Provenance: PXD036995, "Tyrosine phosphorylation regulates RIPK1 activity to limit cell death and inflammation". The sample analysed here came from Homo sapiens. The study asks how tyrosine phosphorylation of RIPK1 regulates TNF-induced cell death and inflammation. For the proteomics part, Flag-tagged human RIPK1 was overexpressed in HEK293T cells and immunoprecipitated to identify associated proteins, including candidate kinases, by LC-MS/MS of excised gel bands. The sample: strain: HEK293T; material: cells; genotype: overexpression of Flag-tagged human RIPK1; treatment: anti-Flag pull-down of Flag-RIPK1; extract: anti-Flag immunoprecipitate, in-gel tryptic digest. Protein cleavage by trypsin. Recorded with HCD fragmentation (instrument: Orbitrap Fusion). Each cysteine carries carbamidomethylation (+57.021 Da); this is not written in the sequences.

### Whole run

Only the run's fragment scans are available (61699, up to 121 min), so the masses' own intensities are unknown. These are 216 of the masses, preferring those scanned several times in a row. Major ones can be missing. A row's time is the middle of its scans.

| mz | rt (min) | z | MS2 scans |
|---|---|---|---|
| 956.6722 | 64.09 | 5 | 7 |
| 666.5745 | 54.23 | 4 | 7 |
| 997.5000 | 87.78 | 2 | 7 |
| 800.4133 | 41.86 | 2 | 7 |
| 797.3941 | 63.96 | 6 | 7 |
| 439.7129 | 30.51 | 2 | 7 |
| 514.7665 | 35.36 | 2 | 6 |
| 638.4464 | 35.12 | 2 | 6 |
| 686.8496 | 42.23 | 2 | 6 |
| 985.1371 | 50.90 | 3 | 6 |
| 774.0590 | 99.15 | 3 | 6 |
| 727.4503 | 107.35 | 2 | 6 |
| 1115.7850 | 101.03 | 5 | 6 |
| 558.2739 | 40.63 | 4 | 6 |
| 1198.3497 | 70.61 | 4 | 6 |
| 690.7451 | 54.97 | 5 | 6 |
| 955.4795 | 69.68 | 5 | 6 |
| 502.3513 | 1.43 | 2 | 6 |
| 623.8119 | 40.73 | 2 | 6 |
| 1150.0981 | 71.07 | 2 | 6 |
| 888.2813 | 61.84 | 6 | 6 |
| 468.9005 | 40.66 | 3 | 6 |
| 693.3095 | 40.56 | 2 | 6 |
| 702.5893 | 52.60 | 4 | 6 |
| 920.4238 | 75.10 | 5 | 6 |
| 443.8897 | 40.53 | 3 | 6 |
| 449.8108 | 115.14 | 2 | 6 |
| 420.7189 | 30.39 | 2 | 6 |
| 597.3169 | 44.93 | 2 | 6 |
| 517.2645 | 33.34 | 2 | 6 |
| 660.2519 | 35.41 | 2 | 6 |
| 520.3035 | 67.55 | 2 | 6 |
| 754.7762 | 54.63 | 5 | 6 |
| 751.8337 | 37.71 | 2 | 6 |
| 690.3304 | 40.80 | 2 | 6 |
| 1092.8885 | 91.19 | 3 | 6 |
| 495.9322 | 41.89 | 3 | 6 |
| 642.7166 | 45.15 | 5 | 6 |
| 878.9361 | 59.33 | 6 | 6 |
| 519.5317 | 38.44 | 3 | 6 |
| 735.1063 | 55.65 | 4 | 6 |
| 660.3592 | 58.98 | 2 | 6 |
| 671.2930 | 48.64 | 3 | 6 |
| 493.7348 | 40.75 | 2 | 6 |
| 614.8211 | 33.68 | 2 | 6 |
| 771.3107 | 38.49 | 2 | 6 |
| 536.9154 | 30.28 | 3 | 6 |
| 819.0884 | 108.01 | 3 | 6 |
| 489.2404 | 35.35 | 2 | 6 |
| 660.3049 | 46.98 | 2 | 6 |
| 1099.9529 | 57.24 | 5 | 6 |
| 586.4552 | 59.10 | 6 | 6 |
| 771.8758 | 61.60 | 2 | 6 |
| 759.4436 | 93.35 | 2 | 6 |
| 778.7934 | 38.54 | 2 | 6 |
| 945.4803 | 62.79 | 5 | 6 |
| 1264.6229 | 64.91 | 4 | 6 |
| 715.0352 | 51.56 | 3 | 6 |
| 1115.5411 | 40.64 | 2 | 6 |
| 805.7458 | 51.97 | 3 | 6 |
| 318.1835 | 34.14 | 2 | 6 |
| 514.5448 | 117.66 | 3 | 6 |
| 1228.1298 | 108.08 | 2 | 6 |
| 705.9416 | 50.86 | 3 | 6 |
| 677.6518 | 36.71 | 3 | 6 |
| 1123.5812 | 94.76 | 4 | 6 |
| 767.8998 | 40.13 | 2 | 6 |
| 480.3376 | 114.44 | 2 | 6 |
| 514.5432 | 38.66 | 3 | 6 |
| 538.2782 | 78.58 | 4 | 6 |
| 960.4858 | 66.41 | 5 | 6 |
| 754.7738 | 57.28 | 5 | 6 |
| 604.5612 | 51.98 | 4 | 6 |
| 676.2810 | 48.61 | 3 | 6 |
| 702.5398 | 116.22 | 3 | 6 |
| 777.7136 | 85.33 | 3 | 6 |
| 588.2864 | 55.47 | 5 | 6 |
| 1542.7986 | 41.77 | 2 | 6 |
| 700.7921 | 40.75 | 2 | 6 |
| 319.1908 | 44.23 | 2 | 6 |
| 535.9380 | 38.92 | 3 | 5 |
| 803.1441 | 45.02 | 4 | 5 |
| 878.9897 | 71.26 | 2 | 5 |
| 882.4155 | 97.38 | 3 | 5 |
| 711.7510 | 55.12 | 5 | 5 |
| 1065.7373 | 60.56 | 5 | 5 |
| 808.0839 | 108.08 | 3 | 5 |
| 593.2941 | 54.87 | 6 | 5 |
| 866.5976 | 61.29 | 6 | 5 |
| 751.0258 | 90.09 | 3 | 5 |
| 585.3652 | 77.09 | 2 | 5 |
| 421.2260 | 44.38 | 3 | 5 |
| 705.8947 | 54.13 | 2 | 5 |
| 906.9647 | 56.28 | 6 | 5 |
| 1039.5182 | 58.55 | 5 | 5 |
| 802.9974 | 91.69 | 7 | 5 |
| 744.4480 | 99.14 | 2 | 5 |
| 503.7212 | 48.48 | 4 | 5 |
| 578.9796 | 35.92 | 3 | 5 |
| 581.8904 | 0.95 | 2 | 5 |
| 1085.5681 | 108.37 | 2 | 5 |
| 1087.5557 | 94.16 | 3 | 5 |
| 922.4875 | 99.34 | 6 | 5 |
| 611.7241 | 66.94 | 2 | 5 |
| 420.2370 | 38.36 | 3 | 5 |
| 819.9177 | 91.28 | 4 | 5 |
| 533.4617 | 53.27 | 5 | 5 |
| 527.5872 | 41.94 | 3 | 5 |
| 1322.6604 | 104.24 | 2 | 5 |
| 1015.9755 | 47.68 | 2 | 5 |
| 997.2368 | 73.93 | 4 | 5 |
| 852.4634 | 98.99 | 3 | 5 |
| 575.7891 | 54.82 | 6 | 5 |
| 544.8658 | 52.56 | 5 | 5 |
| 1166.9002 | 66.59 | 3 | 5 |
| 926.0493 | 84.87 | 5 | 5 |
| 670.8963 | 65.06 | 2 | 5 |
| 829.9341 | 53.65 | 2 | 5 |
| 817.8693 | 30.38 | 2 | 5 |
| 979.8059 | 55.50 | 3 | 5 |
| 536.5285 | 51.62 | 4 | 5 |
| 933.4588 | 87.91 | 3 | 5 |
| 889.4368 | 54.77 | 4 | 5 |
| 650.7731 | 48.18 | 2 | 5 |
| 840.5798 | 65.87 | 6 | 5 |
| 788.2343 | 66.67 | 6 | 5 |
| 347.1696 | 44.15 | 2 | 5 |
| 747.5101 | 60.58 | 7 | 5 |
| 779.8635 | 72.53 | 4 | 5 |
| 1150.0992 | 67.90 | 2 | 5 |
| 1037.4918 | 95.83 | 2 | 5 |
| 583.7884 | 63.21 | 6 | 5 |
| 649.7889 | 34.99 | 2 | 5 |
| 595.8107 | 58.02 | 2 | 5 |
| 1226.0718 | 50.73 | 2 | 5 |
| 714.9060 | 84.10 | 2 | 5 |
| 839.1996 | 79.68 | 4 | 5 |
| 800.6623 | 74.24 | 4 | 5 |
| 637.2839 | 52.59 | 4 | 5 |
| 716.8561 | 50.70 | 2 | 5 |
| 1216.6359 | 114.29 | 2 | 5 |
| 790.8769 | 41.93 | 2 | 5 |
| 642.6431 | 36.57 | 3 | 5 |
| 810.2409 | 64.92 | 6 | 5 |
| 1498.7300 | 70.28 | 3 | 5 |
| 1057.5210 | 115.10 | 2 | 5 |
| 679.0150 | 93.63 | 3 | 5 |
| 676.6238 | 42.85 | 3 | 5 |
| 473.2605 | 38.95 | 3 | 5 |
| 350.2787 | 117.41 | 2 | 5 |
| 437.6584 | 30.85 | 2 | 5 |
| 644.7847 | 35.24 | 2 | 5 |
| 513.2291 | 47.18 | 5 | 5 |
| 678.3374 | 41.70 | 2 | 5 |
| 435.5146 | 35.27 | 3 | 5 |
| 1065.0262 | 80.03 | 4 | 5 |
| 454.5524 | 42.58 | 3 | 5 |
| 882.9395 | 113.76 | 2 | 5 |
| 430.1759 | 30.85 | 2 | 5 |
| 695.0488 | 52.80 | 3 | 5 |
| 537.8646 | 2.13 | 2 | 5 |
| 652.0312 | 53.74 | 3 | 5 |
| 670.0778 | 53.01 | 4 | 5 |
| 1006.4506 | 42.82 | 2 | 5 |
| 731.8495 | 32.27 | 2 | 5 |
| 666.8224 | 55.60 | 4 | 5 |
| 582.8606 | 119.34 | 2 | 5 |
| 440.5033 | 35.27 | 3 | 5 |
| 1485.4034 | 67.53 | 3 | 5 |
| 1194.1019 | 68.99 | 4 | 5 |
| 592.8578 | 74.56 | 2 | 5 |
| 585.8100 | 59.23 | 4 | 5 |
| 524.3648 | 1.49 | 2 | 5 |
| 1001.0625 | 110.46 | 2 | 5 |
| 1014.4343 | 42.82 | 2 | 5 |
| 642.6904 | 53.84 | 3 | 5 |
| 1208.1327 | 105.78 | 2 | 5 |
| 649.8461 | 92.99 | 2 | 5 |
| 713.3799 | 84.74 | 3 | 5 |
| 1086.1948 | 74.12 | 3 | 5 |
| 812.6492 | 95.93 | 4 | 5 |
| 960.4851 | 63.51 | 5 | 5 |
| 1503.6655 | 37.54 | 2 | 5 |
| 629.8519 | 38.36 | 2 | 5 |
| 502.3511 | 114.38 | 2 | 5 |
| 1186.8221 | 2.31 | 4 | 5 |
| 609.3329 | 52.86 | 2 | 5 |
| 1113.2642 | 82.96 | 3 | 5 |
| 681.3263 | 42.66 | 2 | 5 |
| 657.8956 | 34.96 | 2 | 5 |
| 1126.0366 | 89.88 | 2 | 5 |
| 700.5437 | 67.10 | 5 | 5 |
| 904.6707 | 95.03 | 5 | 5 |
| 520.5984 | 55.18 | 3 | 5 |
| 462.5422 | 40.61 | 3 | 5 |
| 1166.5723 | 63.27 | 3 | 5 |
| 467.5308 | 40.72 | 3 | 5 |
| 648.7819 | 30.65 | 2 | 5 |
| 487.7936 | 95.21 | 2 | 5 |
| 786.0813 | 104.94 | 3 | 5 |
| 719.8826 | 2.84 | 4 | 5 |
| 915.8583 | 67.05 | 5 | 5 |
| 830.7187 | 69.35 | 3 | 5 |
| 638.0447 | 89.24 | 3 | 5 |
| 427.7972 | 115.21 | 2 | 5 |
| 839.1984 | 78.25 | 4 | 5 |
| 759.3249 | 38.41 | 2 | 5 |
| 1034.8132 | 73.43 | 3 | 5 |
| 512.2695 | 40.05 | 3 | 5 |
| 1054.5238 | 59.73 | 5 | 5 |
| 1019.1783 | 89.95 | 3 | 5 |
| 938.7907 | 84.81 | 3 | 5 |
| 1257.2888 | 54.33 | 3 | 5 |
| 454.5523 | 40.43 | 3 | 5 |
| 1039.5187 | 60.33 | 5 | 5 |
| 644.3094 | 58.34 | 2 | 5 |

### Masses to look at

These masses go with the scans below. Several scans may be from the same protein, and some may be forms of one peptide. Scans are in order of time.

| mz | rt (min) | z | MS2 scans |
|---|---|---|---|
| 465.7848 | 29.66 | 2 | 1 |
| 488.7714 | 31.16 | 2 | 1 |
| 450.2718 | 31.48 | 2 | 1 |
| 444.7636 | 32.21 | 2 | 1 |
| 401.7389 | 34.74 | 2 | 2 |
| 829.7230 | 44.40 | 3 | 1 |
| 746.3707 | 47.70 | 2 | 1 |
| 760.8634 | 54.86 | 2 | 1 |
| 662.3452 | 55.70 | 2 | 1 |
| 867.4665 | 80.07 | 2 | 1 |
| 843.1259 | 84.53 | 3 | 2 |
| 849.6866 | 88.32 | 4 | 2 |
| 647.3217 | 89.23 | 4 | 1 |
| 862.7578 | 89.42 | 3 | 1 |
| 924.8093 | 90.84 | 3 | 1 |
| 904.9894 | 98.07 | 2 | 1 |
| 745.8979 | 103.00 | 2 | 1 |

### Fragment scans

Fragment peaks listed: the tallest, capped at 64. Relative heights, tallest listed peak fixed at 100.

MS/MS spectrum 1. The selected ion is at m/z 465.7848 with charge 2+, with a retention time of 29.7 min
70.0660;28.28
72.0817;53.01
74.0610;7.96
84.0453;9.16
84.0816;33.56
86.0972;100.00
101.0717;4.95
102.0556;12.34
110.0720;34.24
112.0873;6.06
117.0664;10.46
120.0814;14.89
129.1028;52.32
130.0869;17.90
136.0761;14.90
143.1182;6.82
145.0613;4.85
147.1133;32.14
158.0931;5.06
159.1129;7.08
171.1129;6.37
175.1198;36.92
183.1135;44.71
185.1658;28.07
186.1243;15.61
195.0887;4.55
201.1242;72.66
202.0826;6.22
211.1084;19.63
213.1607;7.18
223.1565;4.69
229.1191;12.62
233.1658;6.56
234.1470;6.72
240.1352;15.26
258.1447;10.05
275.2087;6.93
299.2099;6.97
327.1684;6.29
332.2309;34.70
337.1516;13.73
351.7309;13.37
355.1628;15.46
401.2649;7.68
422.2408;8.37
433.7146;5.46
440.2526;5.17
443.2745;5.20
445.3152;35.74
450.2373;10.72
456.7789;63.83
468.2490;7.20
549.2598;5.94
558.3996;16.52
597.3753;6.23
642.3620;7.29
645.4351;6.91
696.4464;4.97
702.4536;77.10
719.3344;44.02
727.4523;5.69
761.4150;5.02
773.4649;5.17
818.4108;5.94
Candidate peptides: {"EVGSIIGKK": "high"}
From: Poly(rC)-binding protein 1 (PCBP1, Q15365) (or a close relative)
Peak identities:
147.1133	y1
275.2087	y2
332.2309	y3
445.3152	y4
558.3996	y5
645.4351	y6
702.4536	y7
351.7309	y7^2+
401.2649	y8^2+
229.1191	b2
129.1028	y1-H2O
130.0869	y1-NH3
211.1084	b2-H2O
355.1628	b4-H2O
468.2490	b5-H2O
102.0556	a1
201.1242	a2
258.1447	a3
456.7789	precursor-H2O^2+
117.0664	int. GS-CO
143.1182	int. IG-CO
145.0613	int. GS
171.1129	int. IG
186.1243	int. GK
299.2099	int. IGK
72.0817	V immonium
84.0453	E-H2O immonium
84.0816	K-NH3 immonium
86.0972	L/I immonium

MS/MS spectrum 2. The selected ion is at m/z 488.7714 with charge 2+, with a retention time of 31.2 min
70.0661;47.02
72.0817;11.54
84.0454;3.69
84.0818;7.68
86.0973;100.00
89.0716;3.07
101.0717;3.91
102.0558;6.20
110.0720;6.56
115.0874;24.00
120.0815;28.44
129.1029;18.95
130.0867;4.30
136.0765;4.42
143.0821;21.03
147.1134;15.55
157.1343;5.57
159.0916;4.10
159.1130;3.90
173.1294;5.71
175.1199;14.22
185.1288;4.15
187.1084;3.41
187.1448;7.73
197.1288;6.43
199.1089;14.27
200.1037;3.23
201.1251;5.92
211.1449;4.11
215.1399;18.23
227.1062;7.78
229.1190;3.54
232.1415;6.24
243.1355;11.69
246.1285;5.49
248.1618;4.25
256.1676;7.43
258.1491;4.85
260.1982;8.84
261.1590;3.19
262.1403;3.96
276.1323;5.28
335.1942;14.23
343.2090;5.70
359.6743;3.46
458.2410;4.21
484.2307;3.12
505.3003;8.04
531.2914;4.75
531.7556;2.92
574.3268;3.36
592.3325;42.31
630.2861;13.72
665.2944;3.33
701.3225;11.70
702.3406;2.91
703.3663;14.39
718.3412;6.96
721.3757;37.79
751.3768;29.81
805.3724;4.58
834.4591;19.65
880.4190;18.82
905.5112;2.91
Candidate peptides: {"AALESGISTK": "high"}
From: MAGUK p55 subfamily member 2 (MPP2, Q14168)
Peak identities:
147.1134	y1
248.1618	y2
335.1942	y3
505.3003	y5
592.3325	y6
721.3757	y7
834.4591	y8
143.0821	b2
256.1676	b3
129.1029	y1-H2O
130.0867	y1-NH3
574.3268	y6-H2O
703.3663	y7-H2O
115.0874	a2
157.1343	int. AL-CO
173.1294	int. IS-CO
185.1288	int. AL
201.1251	int. IS
215.1399	int. LE-CO
243.1355	int. LE
84.0454	E-H2O immonium
84.0818	K-NH3 immonium
86.0973	L/I immonium
102.0558	E immonium

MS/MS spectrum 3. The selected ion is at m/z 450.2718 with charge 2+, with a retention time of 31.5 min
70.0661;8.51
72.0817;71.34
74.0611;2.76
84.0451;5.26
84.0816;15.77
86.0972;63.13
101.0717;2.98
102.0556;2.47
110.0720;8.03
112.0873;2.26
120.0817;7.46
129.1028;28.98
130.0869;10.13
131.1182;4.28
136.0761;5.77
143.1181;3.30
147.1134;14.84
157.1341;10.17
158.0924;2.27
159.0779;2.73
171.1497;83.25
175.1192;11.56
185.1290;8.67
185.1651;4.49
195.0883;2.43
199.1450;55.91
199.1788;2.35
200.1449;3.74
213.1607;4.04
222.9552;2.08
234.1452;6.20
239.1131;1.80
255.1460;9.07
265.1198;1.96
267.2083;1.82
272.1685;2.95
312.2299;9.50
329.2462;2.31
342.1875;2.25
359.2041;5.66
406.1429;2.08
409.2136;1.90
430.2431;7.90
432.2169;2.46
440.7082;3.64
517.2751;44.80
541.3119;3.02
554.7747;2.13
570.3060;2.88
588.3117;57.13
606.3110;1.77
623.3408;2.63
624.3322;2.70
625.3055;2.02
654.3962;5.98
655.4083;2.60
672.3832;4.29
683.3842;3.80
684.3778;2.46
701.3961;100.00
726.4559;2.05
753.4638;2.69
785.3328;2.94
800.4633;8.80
Candidate peptides: {"VVLASASPR": "high"}
From: Probable bifunctional dTTP/UTP pyrophosphatase/methyltransferase protein (ASMTL, O95671)
Peak identities:
175.1192	y1
272.1685	y2
359.2041	y3
430.2431	y4
517.2751	y5
588.3117	y6
701.3961	y7
800.4633	y8
199.1450	b2
312.2299	b3
158.0924	y1-NH3
255.1460	y2-NH3
570.3060	y6-H2O
683.3842	y7-H2O
684.3778	y7-NH3
171.1497	a2
157.1341	int. LA-CO
159.0779	int. AS
185.1290	int. LA
185.1651	int. VL-CO
213.1607	int. VL
70.0661	P immonium
72.0817	V immonium
86.0972	L/I immonium
112.0873	R-NH3 immonium

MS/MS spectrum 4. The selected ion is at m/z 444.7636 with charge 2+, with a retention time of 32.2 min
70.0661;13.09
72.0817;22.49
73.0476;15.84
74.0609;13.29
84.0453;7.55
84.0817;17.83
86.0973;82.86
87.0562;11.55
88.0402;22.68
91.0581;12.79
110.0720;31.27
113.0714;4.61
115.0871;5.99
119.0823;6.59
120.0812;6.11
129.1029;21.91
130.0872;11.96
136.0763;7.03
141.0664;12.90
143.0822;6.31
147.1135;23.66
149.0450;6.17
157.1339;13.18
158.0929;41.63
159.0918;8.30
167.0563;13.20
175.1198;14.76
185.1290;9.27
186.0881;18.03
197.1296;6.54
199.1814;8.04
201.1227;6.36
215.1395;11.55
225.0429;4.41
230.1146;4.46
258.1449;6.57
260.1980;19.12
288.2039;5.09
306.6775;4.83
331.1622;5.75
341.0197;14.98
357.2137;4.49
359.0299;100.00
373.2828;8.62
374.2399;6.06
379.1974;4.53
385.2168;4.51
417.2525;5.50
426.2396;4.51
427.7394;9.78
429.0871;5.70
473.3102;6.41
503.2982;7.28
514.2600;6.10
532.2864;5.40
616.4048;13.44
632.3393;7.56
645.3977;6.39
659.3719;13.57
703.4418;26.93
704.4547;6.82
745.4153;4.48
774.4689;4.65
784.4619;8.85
Candidate peptides: {"NASGSVILK": "high"}
From: MAGUK p55 subfamily member 2 (MPP2, Q14168)
Peak identities:
147.1135	y1
260.1980	y2
373.2828	y3
616.4048	y6
703.4418	y7
774.4689	y8
186.0881	b2
129.1029	y1-H2O
130.0872	y1-NH3
87.0562	a1
158.0929	a2
331.1622	int. SGSV
357.2137	int. GSVI
72.0817	V immonium
84.0817	K-NH3 immonium
86.0973	L/I immonium

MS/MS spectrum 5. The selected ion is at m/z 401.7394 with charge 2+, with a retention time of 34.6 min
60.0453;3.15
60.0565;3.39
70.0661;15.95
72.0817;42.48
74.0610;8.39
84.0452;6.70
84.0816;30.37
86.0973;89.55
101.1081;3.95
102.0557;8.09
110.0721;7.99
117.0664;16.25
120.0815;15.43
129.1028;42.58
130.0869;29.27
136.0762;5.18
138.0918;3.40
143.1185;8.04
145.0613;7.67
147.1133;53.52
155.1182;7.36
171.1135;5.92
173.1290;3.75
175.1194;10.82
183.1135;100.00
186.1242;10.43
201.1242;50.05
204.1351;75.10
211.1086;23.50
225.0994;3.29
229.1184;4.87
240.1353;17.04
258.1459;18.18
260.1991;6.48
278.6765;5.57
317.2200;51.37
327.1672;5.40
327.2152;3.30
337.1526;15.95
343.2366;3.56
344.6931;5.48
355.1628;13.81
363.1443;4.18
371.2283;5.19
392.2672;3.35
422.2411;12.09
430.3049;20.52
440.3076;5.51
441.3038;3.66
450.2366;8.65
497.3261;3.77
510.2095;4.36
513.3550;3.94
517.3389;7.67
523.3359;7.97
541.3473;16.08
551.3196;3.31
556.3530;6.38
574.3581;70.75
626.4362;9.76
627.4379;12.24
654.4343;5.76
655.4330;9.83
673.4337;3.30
Compared with scan 1, this peptide measures about 128.09 Da lighter. The peaks in common include scan 1's b2 and y1. Shifted by that mass: scan 1's y3 to 204.1351 (y2 here), y4 to 317.2200 (y3 here), y5 to 430.3049 (y4 here), y6 to 517.3389 (y5 here), y7 to 574.3581 (y6 here).
Candidate peptides: {"EVGSIIGK": "high"}
From: Poly(rC)-binding protein 1 (PCBP1, Q15365) (or a close relative)
Peak identities:
147.1133	y1
204.1351	y2
317.2200	y3
430.3049	y4
517.3389	y5
574.3581	y6
673.4337	y7
229.1184	b2
129.1028	y1-H2O
130.0869	y1-NH3
186.1242	y2-H2O
556.3530	y6-H2O
278.6765	y6-H2O^2+
211.1086	b2-H2O
355.1628	b4-H2O
102.0557	a1
201.1242	a2
258.1459	a3
117.0664	int. GS-CO
143.1185	int. IG-CO
145.0613	int. GS
171.1135	int. IG
371.2283	int. GSII
60.0453	S immonium
72.0817	V immonium
84.0452	E-H2O immonium
84.0816	K-NH3 immonium
86.0973	L/I immonium
101.1081	K immonium

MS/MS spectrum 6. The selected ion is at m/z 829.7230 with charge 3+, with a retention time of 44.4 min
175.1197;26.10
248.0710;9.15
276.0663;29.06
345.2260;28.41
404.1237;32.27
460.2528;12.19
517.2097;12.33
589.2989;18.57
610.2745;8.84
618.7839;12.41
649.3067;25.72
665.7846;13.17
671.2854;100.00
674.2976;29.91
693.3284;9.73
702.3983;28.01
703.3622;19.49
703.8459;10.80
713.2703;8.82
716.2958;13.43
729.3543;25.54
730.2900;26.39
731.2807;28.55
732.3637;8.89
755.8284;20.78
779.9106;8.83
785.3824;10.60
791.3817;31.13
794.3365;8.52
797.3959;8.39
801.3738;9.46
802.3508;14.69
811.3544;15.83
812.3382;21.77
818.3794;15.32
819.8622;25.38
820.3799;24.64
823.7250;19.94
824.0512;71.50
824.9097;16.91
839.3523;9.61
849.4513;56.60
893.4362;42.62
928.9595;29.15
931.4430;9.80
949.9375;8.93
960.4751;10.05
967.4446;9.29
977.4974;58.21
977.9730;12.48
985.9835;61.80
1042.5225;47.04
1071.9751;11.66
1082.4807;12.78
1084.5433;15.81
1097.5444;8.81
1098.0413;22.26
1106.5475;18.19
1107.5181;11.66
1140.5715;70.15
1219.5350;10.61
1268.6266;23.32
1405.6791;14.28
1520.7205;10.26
Candidate peptides: {"DCQLNAHKDHQYQFLEDAVR": "high"}
From: Transcription intermediary factor 1-beta (TRIM28, Q13263)
Peak identities:
175.1197	y1
345.2260	y3
460.2528	y4
589.2989	y5
849.4513	y7
977.4974	y8
1140.5715	y9
1268.6266	y10
1405.6791	y11
1520.7205	y12
824.9097	y13^2+
893.4362	y14^2+
928.9595	y15^2+
985.9835	y16^2+
1042.5225	y17^2+
1106.5475	y18^2+
791.3817	y19^3+
276.0663	b2
404.1237	b3
517.2097	b4
839.3523	b7
967.4446	b8
1082.4807	b9
1219.5350	b10
610.2745	b10^2+
674.2976	b11^2+
755.8284	b12^2+
819.8622	b13^2+
949.9375	b15^2+
1071.9751	b17^2+
960.4751	y8-NH3
1097.5444	y18-H2O^2+
1098.0413	y18-NH3^2+
665.7846	b11-NH3^2+
811.3544	b13-NH3^2+
248.0710	a2
823.7250	precursor-H2O^3+
824.0512	precursor-NH3^3+

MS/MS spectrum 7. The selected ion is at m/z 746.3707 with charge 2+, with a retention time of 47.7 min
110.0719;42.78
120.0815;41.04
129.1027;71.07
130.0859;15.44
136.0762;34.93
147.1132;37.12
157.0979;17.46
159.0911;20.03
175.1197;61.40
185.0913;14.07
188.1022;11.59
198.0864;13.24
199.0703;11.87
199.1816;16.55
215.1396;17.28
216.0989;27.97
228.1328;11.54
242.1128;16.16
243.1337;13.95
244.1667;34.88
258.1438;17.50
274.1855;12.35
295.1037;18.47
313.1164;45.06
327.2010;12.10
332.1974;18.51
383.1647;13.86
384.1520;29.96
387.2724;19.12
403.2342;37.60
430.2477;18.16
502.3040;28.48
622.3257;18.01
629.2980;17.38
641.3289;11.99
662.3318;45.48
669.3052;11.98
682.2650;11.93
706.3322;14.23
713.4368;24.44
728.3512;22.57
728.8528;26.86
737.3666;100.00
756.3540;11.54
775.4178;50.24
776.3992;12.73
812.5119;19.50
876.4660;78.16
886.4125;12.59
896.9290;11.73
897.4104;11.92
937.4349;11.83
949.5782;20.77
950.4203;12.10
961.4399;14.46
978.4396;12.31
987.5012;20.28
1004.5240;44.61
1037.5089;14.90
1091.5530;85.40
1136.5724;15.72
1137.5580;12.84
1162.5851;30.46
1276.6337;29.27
Candidate peptides: {"QSNASQTLCDIVR": "high"}
From: Serine/threonine-protein phosphatase 6 regulatory subunit 2 (PPP6R2, O75170)
Peak identities:
175.1197	y1
274.1855	y2
387.2724	y3
502.3040	y4
662.3318	y5
775.4178	y6
876.4660	y7
1004.5240	y8
1091.5530	y9
1162.5851	y10
1276.6337	y11
216.0989	b2
987.5012	y8-NH3
198.0864	b2-H2O
199.0703	b2-NH3
313.1164	b3-NH3
383.1647	b4-H2O
384.1520	b4-NH3
188.1022	a2
737.3666	precursor-H2O^2+
215.1396	int. TL

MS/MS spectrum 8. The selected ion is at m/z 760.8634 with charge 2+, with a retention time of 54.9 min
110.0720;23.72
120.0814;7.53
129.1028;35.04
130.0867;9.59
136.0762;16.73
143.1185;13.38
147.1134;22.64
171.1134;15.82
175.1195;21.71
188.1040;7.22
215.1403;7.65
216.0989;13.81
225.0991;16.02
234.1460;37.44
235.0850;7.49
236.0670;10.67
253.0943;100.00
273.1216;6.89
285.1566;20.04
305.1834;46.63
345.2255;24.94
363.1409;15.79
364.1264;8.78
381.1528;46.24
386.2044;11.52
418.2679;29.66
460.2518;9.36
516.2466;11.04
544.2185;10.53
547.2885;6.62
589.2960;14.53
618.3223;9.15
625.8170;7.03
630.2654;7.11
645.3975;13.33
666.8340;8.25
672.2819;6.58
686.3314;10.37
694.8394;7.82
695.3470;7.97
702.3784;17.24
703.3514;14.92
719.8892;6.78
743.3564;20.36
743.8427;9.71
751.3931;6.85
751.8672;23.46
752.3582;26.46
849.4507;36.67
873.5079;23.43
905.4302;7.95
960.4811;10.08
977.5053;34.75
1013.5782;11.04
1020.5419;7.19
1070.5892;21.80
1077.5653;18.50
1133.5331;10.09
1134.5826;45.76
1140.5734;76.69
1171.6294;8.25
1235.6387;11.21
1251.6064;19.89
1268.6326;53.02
Against scan 6, the neutral mass is about 966.43 Da lighter. The peaks in common include that scan's y1, y3, y4, y5, y7, y8, y9 and y10. Shifted by that mass: scan 6's b10 to 253.0943 (b2 here).
Candidate peptides: {"DHQYQFLEDAVR": "high"}
From: Transcription intermediary factor 1-beta (TRIM28, Q13263)
Peak identities:
175.1195	y1
345.2255	y3
460.2518	y4
589.2960	y5
702.3784	y6
849.4507	y7
977.5053	y8
1140.5734	y9
1268.6326	y10
703.3514	y11^2+
253.0943	b2
381.1528	b3
544.2185	b4
672.2819	b5
960.4811	y8-NH3
1251.6064	y10-NH3
625.8170	y10-H2O^2+
694.8394	y11-NH3^2+
235.0850	b2-H2O
363.1409	b3-H2O
364.1264	b3-NH3
225.0991	a2
110.0720	H immonium
120.0814	F immonium
136.0762	Y immonium
695.3470	y11-NH3^2+ 13C
Looks chimeric with: IGNTGGM(ox)LDNILASK [z=2] - y1 147.1134, b2 171.1134, y2 234.1460, b3 285.1566, y3 305.1834, b4 386.2044, y4 418.2679, y6 645.3975, y8 873.5079, y9 1020.5419, y10 1077.5653, y11 1134.5826, y12 1235.6387

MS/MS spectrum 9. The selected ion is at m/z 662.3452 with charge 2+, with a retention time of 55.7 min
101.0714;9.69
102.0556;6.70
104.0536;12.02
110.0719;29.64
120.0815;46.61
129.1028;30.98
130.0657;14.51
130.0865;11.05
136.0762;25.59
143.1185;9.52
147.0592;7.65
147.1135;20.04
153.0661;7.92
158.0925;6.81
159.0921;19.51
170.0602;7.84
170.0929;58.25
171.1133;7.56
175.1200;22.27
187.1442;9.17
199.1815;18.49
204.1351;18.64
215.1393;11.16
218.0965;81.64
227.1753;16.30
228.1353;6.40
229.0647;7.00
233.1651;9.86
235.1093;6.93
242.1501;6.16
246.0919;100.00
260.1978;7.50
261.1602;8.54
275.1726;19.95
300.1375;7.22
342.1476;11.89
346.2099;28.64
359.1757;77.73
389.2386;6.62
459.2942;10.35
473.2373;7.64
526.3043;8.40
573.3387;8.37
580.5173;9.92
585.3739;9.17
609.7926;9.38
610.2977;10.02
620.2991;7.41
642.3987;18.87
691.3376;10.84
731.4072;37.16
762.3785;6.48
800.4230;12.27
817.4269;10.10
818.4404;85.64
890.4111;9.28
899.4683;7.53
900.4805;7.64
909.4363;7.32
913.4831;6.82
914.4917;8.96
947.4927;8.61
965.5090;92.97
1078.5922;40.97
Candidate peptides: {"NMLFSGTNIAAGK": "high"}
From: Sarcoplasmic/endoplasmic reticulum calcium ATPase 2 (ATP2A2, P16615) (or a close relative)
Peak identities:
147.1135	y1
204.1351	y2
275.1726	y3
346.2099	y4
459.2942	y5
573.3387	y6
731.4072	y8
818.4404	y9
965.5090	y10
1078.5922	y11
246.0919	b2
359.1757	b3
129.1028	y1-H2O
130.0865	y1-NH3
800.4230	y9-H2O
947.4927	y10-H2O
229.0647	b2-NH3
342.1476	b3-NH3
218.0965	a2
228.1353	int. NI
233.1651	int. LF-CO
235.1093	int. FS
261.1602	int. LF
104.0536	M immonium
120.0815	F immonium

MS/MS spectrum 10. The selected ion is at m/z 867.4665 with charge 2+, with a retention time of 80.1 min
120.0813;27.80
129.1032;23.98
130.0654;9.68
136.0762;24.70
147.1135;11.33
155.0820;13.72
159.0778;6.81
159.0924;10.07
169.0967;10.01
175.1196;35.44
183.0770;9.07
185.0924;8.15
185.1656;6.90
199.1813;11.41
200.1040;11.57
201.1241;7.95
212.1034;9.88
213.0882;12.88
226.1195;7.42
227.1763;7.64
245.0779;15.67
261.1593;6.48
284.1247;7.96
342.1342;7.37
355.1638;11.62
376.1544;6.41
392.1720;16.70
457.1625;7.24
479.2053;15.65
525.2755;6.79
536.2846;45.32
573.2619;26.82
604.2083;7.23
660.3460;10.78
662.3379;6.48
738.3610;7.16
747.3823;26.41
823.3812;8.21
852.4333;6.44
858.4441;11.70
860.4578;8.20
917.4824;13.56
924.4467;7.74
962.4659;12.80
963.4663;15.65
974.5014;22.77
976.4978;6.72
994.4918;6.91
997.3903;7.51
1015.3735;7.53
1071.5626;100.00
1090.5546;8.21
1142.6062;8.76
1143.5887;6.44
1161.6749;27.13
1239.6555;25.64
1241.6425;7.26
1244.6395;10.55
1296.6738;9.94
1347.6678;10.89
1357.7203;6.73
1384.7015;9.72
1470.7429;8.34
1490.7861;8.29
Candidate peptides: {"SRDVDLVQSAFEVLR": "fairly high"}
From: Folliculin (FLCN, Q8NFG4)
Peak identities:
175.1196	y1
1161.6749	y10
1490.7861	y13
573.2619	b5
1071.5626	b10
536.2846	b10^2+
1347.6678	b12
1357.7203	y12-H2O
342.1342	b3-NH3
858.4441	precursor-H2O^2+
120.0813	F immonium

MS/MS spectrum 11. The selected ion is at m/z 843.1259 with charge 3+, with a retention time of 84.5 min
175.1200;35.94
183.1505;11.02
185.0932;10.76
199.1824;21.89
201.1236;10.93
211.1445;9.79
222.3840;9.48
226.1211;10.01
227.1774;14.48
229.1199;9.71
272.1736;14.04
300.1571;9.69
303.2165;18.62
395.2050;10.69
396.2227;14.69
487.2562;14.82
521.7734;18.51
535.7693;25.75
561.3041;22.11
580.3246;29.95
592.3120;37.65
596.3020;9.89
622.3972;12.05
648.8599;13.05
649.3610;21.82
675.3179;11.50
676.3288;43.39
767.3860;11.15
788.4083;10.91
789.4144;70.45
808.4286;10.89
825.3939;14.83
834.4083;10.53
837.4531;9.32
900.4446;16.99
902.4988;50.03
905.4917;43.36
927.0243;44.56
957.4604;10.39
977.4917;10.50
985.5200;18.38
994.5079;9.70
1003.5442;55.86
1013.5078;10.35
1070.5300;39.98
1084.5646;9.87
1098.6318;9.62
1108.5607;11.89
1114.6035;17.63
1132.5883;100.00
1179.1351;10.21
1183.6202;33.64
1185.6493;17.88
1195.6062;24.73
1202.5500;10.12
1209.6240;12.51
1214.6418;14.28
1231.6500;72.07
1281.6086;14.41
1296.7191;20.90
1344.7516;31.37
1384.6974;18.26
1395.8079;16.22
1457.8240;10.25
Candidate peptides: {"VAESCKPGAGLLLVETLLDEEKR": "high"}
From: Probable bifunctional dTTP/UTP pyrophosphatase/methyltransferase protein (ASMTL, O95671)
Peak identities:
175.1200	y1
303.2165	y2
561.3041	y4
676.3288	y5
789.4144	y6
395.2050	y6^2+
902.4988	y7
1003.5442	y8
1132.5883	y9
1231.6500	y10
1344.7516	y11
1457.8240	y12
927.0243	y17^2+
1114.6035	y20^2+
1179.1351	y21^2+
1214.6418	y22^2+
300.1571	b3
675.3179	b6
900.4446	b9
957.4604	b10
1070.5300	b11
535.7693	b11^2+
1183.6202	b12
592.3120	b12^2+
1296.7191	b13
648.8599	b13^2+
985.5200	y8-H2O
837.4531	precursor-NH3^3+
199.1824	int. LL-CO
201.1236	int. VE-CO
226.1211	int. PGA
227.1774	int. LL
229.1199	int. VE

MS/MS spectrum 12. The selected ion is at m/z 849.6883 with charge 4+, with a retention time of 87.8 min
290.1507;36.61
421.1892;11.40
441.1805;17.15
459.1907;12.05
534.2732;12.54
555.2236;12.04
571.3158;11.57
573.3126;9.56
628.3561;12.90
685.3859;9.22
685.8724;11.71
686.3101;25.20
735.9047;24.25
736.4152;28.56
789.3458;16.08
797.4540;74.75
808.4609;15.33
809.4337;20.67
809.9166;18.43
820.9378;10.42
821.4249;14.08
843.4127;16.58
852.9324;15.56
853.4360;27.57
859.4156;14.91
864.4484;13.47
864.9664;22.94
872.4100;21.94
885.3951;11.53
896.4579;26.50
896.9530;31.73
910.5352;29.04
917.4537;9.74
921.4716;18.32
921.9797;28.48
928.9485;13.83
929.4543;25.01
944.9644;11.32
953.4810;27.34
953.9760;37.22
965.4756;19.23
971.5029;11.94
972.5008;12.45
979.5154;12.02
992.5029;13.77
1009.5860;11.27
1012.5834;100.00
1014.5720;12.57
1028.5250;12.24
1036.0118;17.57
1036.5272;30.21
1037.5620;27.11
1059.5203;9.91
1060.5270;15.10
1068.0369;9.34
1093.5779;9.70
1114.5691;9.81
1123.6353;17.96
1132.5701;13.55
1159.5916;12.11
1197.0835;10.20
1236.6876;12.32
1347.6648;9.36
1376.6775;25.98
Candidate peptides: {"AFAMIIDKLEEDINSSM(ox)TNSTAASRPPVTLR isolated at M+1": "low", "AFAMIIDKLEEDIN(deam)SSM(ox)TNSTAASRPPVTLR": "very low", "AFAMIIDKLEEDINSSM(ox)TN(deam)STAASRPPVTLR": "very low"}
From: Poly(rC)-binding protein 1 (PCBP1, Q15365)
Peak identities, taking the likeliest candidate:
628.3561	y12^2+
685.3859	y13^2+
735.9047	y14^2+
809.4337	y15^2+
852.9324	y16^2+
896.4579	y17^2+
953.4810	y18^2+
1059.5203	y29^3+
290.1507	b3
421.1892	b4
534.2732	b5
1376.6775	b12
820.9378	y16-CH4SO^2+
921.4716	y18-CH4SO^2+
944.9644	y18-NH3^2+
853.4360	y16^2+ 13C
896.9530	y17^2+ 13C
921.9797	y18-CH4SO^2+ 13C
953.9760	y18^2+ 13C

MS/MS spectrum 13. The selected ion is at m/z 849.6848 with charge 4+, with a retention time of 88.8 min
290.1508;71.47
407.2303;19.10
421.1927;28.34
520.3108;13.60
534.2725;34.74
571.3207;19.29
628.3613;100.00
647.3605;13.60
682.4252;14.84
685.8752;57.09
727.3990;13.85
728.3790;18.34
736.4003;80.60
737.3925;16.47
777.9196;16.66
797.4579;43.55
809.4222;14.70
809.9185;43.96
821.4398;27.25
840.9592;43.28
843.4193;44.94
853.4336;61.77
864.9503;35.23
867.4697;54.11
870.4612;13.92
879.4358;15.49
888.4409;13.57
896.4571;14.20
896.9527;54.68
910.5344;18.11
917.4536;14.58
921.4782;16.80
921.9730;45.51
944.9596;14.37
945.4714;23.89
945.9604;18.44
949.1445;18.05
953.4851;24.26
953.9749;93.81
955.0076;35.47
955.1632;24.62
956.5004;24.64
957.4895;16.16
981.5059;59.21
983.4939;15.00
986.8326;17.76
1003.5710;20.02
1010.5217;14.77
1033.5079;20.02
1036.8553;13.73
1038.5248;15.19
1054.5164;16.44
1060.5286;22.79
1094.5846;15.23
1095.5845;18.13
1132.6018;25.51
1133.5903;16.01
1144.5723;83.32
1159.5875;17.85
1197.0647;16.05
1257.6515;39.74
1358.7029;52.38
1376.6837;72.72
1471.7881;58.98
Candidate peptides: {"AFAMIIDKLEEDINSSM(ox)TN(deam)STAASRPPVTLR": "high"}
From: Poly(rC)-binding protein 1 (PCBP1, Q15365)
Peak identities:
682.4252	y6
628.3613	y12^2+
685.8752	y13^2+
1471.7881	y14
736.4003	y14^2+
809.9185	y15^2+
853.4336	y16^2+
896.9527	y17^2+
953.9749	y18^2+
1010.5217	y19^2+
1197.0647	y22^2+
290.1508	b3
421.1927	b4
534.2725	b5
647.3605	b6
1003.5710	b9
1132.6018	b10
1376.6837	b12
727.3990	y14-H2O^2+
777.9196	y15-CH4SO^2+
821.4398	y16-CH4SO^2+
864.9503	y17-CH4SO^2+
888.4409	y17-NH3^2+
921.9730	y18-CH4SO^2+
944.9596	y18-H2O^2+
945.4714	y18-NH3^2+

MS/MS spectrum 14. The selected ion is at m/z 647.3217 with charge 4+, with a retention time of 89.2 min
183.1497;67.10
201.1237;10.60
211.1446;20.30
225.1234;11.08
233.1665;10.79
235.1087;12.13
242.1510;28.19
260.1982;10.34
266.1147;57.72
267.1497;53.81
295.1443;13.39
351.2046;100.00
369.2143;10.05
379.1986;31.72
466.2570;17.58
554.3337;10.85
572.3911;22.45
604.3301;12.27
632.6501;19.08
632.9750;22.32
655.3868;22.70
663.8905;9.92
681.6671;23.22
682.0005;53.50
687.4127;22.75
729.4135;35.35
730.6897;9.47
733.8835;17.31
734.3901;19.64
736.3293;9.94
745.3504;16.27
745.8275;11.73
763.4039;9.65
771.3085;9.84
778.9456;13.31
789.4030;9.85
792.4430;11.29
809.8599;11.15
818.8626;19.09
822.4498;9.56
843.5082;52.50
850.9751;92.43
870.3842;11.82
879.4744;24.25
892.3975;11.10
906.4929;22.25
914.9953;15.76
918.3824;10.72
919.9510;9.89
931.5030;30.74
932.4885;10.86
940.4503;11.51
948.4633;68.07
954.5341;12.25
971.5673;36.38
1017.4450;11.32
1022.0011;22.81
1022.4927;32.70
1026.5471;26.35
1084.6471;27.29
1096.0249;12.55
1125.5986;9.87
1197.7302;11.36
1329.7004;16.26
Candidate peptides: {"EGPIFFGDEQHGFVFSHTFFIK": "high"}
From: Folliculin (FLCN, Q8NFG4)
Peak identities:
260.1982	y2
554.3337	y4
655.3868	y5
792.4430	y6
879.4744	y7
1026.5471	y8
1125.5986	y9
1329.7004	y11
733.8835	y12^2+
919.9510	y15^2+
948.4633	y16^2+
632.6501	y16^3+
1022.0011	y17^2+
681.6671	y17^3+
730.6897	y18^3+
789.4030	y13-NH3^2+
266.1147	b3-H2O
379.1986	b4-H2O
682.0005	y17^3+ 13C
734.3901	y12^2+ 13C

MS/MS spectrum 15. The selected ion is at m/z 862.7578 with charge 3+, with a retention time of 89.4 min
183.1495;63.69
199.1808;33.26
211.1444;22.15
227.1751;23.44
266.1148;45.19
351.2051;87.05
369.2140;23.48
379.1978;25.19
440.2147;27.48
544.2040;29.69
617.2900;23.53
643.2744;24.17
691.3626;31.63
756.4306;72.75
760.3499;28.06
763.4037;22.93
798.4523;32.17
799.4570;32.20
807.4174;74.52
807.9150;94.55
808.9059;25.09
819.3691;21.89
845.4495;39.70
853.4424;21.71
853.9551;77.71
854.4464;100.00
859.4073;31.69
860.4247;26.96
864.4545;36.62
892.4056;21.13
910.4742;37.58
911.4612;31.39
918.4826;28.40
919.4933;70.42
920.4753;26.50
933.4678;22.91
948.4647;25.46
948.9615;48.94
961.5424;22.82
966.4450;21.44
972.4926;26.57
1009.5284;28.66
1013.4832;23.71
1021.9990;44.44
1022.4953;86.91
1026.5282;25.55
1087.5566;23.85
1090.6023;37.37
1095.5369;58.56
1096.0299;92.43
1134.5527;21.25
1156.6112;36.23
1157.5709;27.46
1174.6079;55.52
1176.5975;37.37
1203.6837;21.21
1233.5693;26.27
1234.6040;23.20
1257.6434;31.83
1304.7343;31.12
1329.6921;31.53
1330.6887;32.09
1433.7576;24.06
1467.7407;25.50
The same neutral mass as scan 14, at another charge and at about the same time. Recurring here: that scan's y11, y16^2+ and y17^2+.
Candidate peptides: {"EGPIFFGDEQHGFVFSHTFFIK": "fairly high"}
From: Folliculin (FLCN, Q8NFG4)
Peak identities:
1329.6921	y11
948.4647	y16^2+
1021.9990	y17^2+
1095.5369	y18^2+
966.4450	b17^2+
1009.5284	y8-NH3
853.4424	y14-H2O^2+
1013.4832	y17-NH3^2+
266.1148	b3-H2O
379.1978	b4-H2O
948.9615	y16^2+ 13C
1022.4953	y17^2+ 13C
1096.0299	y18^2+ 13C
1330.6887	y11 13C

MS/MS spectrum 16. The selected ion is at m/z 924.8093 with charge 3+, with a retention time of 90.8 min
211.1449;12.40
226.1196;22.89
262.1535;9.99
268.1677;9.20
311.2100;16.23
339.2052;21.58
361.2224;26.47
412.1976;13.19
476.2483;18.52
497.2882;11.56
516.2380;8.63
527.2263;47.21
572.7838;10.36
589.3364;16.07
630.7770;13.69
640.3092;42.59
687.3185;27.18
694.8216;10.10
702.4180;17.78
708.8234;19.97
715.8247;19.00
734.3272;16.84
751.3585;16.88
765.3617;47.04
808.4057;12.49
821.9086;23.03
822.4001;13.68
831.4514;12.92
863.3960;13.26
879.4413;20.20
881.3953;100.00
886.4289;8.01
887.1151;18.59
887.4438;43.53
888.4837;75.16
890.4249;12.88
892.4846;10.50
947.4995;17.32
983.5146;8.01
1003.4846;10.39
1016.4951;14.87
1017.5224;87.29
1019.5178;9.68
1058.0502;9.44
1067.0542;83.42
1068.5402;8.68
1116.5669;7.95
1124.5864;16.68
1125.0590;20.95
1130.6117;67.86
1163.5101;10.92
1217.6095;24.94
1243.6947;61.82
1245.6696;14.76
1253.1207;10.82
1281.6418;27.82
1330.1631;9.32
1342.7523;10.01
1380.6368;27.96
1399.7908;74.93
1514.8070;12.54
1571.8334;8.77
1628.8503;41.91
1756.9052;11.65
Candidate peptides: {"LPGAWDPAAHQGGN(deam)GVLLEGELIDVSR": "high"}
From: Arpin (ARPIN, Q7Z6K5)
Peak identities:
262.1535	y2
361.2224	y3
476.2483	y4
589.3364	y5
702.4180	y6
831.4514	y7
888.4837	y8
1017.5224	y9
1130.6117	y10
1243.6947	y11
1342.7523	y12
1399.7908	y13
1514.8070	y14
1571.8334	y15
1628.8503	y16
1756.9052	y17
947.4995	y18^2+
1067.0542	y21^2+
1217.6095	y23^2+
1253.1207	y24^2+
1281.6418	y25^2+
1330.1631	y26^2+
887.1151	y26^3+
211.1449	b2
268.1677	b3
339.2052	b4
640.3092	b6
808.4057	b8
879.4413	b9
1016.4951	b10
572.7838	b11^2+
687.3185	b14^2+
715.8247	b15^2+
765.3617	b16^2+
821.9086	b17^2+
1058.0502	y21-H2O^2+
311.2100	a4
226.1196	int. PGA
412.1976	int. PGAW
527.2263	int. PGAWD
887.4438	y26^3+ 13C

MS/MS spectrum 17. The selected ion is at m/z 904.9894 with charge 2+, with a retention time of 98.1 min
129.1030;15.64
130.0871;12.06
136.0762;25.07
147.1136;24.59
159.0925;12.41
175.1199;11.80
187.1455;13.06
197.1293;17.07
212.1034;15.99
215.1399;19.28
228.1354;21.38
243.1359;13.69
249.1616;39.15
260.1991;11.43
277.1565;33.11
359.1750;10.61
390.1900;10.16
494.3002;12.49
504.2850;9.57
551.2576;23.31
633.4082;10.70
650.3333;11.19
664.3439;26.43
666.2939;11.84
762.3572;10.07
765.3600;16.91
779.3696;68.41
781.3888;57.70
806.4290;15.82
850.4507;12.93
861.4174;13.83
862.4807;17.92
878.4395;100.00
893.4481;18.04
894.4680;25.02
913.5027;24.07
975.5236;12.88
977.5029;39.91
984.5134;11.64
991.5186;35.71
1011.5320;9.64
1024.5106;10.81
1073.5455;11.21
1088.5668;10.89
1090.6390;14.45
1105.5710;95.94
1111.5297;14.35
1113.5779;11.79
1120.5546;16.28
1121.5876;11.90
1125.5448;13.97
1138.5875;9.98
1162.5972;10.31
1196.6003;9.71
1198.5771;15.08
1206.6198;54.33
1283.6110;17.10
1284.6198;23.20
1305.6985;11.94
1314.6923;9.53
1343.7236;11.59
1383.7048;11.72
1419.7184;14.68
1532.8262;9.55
Candidate peptides: {"YILNVTPNLPNFFEK": "high"}
From: Dual specificity protein phosphatase 9 (DUSP9, Q99956)
Peak identities:
147.1136	y1
781.3888	y6
894.4680	y7
1105.5710	y9
1206.6198	y10
1305.6985	y11
1419.7184	y12
1532.8262	y13
277.1565	b2
504.2850	b4
129.1030	y1-H2O
130.0871	y1-NH3
249.1616	a2
359.1750	int. PNF
136.0762	Y immonium

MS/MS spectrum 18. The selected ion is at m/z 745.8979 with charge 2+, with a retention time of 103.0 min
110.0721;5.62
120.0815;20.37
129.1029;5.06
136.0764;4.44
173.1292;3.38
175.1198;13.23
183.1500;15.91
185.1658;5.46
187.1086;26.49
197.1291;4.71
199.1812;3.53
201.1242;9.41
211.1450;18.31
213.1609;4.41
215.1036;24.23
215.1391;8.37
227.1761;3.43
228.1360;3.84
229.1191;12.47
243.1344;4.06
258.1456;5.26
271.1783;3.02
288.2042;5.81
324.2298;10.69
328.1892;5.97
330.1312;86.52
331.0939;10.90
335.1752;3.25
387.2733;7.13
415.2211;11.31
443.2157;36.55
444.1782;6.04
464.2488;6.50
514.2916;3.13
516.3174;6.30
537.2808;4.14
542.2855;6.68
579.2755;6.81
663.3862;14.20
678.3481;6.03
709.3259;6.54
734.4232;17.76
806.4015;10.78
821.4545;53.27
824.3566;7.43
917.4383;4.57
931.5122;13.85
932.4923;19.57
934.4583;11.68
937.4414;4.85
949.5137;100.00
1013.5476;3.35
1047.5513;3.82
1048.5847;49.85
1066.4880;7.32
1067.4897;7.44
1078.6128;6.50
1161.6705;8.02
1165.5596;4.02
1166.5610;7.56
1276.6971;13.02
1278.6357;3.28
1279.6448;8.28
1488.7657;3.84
Against scan 10, the neutral mass is about 243.14 Da lighter. Recurring here: that scan's y1 and y10. Shifted by that mass: that scan's b5 to 330.1312 (b3 here).
Candidate peptides: {"DVDLVQSAFEVLR": "high"}
From: Folliculin (FLCN, Q8NFG4)
Peak identities:
175.1198	y1
288.2042	y2
387.2733	y3
516.3174	y4
663.3862	y5
734.4232	y6
821.4545	y7
949.5137	y8
1048.5847	y9
1161.6705	y10
1276.6971	y11
215.1036	b2
330.1312	b3
443.2157	b4
542.2855	b5
271.1783	y2-NH3
931.5122	y8-H2O
932.4923	y8-NH3
187.1086	a2
415.2211	a4
514.2916	a5
185.1658	int. LV-CO
201.1242	int. DL-CO
213.1609	int. LV
228.1360	int. VQ
229.1191	int. DL
328.1892	int. VDL
120.0815	F immonium

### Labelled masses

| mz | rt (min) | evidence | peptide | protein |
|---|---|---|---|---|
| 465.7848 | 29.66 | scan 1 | EVGSIIGKK | PCBP1 (or a close relative) |
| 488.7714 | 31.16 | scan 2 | AALESGISTK | MPP2 |
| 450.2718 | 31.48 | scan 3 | VVLASASPR | ASMTL |
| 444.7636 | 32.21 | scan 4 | NASGSVILK | MPP2 |
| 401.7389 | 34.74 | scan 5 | EVGSIIGK | PCBP1 (or a close relative) |
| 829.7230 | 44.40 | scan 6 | DCQLNAHKDHQYQFLEDAVR | TRIM28 |
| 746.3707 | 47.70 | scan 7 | QSNASQTLCDIVR | PPP6R2 |
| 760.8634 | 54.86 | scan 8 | DHQYQFLEDAVR | TRIM28 |
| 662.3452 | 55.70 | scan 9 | NMLFSGTNIAAGK | ATP2A2 (or a close relative) |
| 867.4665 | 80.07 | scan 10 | SRDVDLVQSAFEVLR | FLCN |
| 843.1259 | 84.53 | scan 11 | VAESCKPGAGLLLVETLLDEEKR | ASMTL |
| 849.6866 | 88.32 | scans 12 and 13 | AFAMIIDKLEEDINSSM(ox)TN(deam)STAASRPPVTLR | PCBP1 |
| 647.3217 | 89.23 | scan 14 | EGPIFFGDEQHGFVFSHTFFIK | FLCN |
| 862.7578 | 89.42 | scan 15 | EGPIFFGDEQHGFVFSHTFFIK | FLCN |
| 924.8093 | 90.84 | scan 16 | LPGAWDPAAHQGGN(deam)GVLLEGELIDVSR | ARPIN |
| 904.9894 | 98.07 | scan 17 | YILNVTPNLPNFFEK | DUSP9 |
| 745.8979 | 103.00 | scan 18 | DVDLVQSAFEVLR | FLCN |

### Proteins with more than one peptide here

- Scans 1, 5, 12 and 13: 3 peptides of Poly(rC)-binding protein 1 (PCBP1, Q15365). These scans cover residues 24-32 and 71-101 of its 356 residues. 2 of the peptides could also come from a close relative.
- Scans 2 and 4: 2 peptides of MAGUK p55 subfamily member 2 (MPP2, Q14168). These scans cover residues 230-238 and 506-515 of its 576 residues.
- Scans 3 and 11: 2 peptides of Probable bifunctional dTTP/UTP pyrophosphatase/methyltransferase protein (ASMTL, O95671). These scans cover residues 15-23 and 542-564 of its 621 residues.
- Scans 6 and 8: 2 peptides of Transcription intermediary factor 1-beta (TRIM28, Q13263). These scans cover residues 231-250 of its 835 residues.
- Scans 10, 14, 15 and 18: 3 peptides of Folliculin (FLCN, Q8NFG4). These scans cover residues 138-159 and 378-392 of its 579 residues.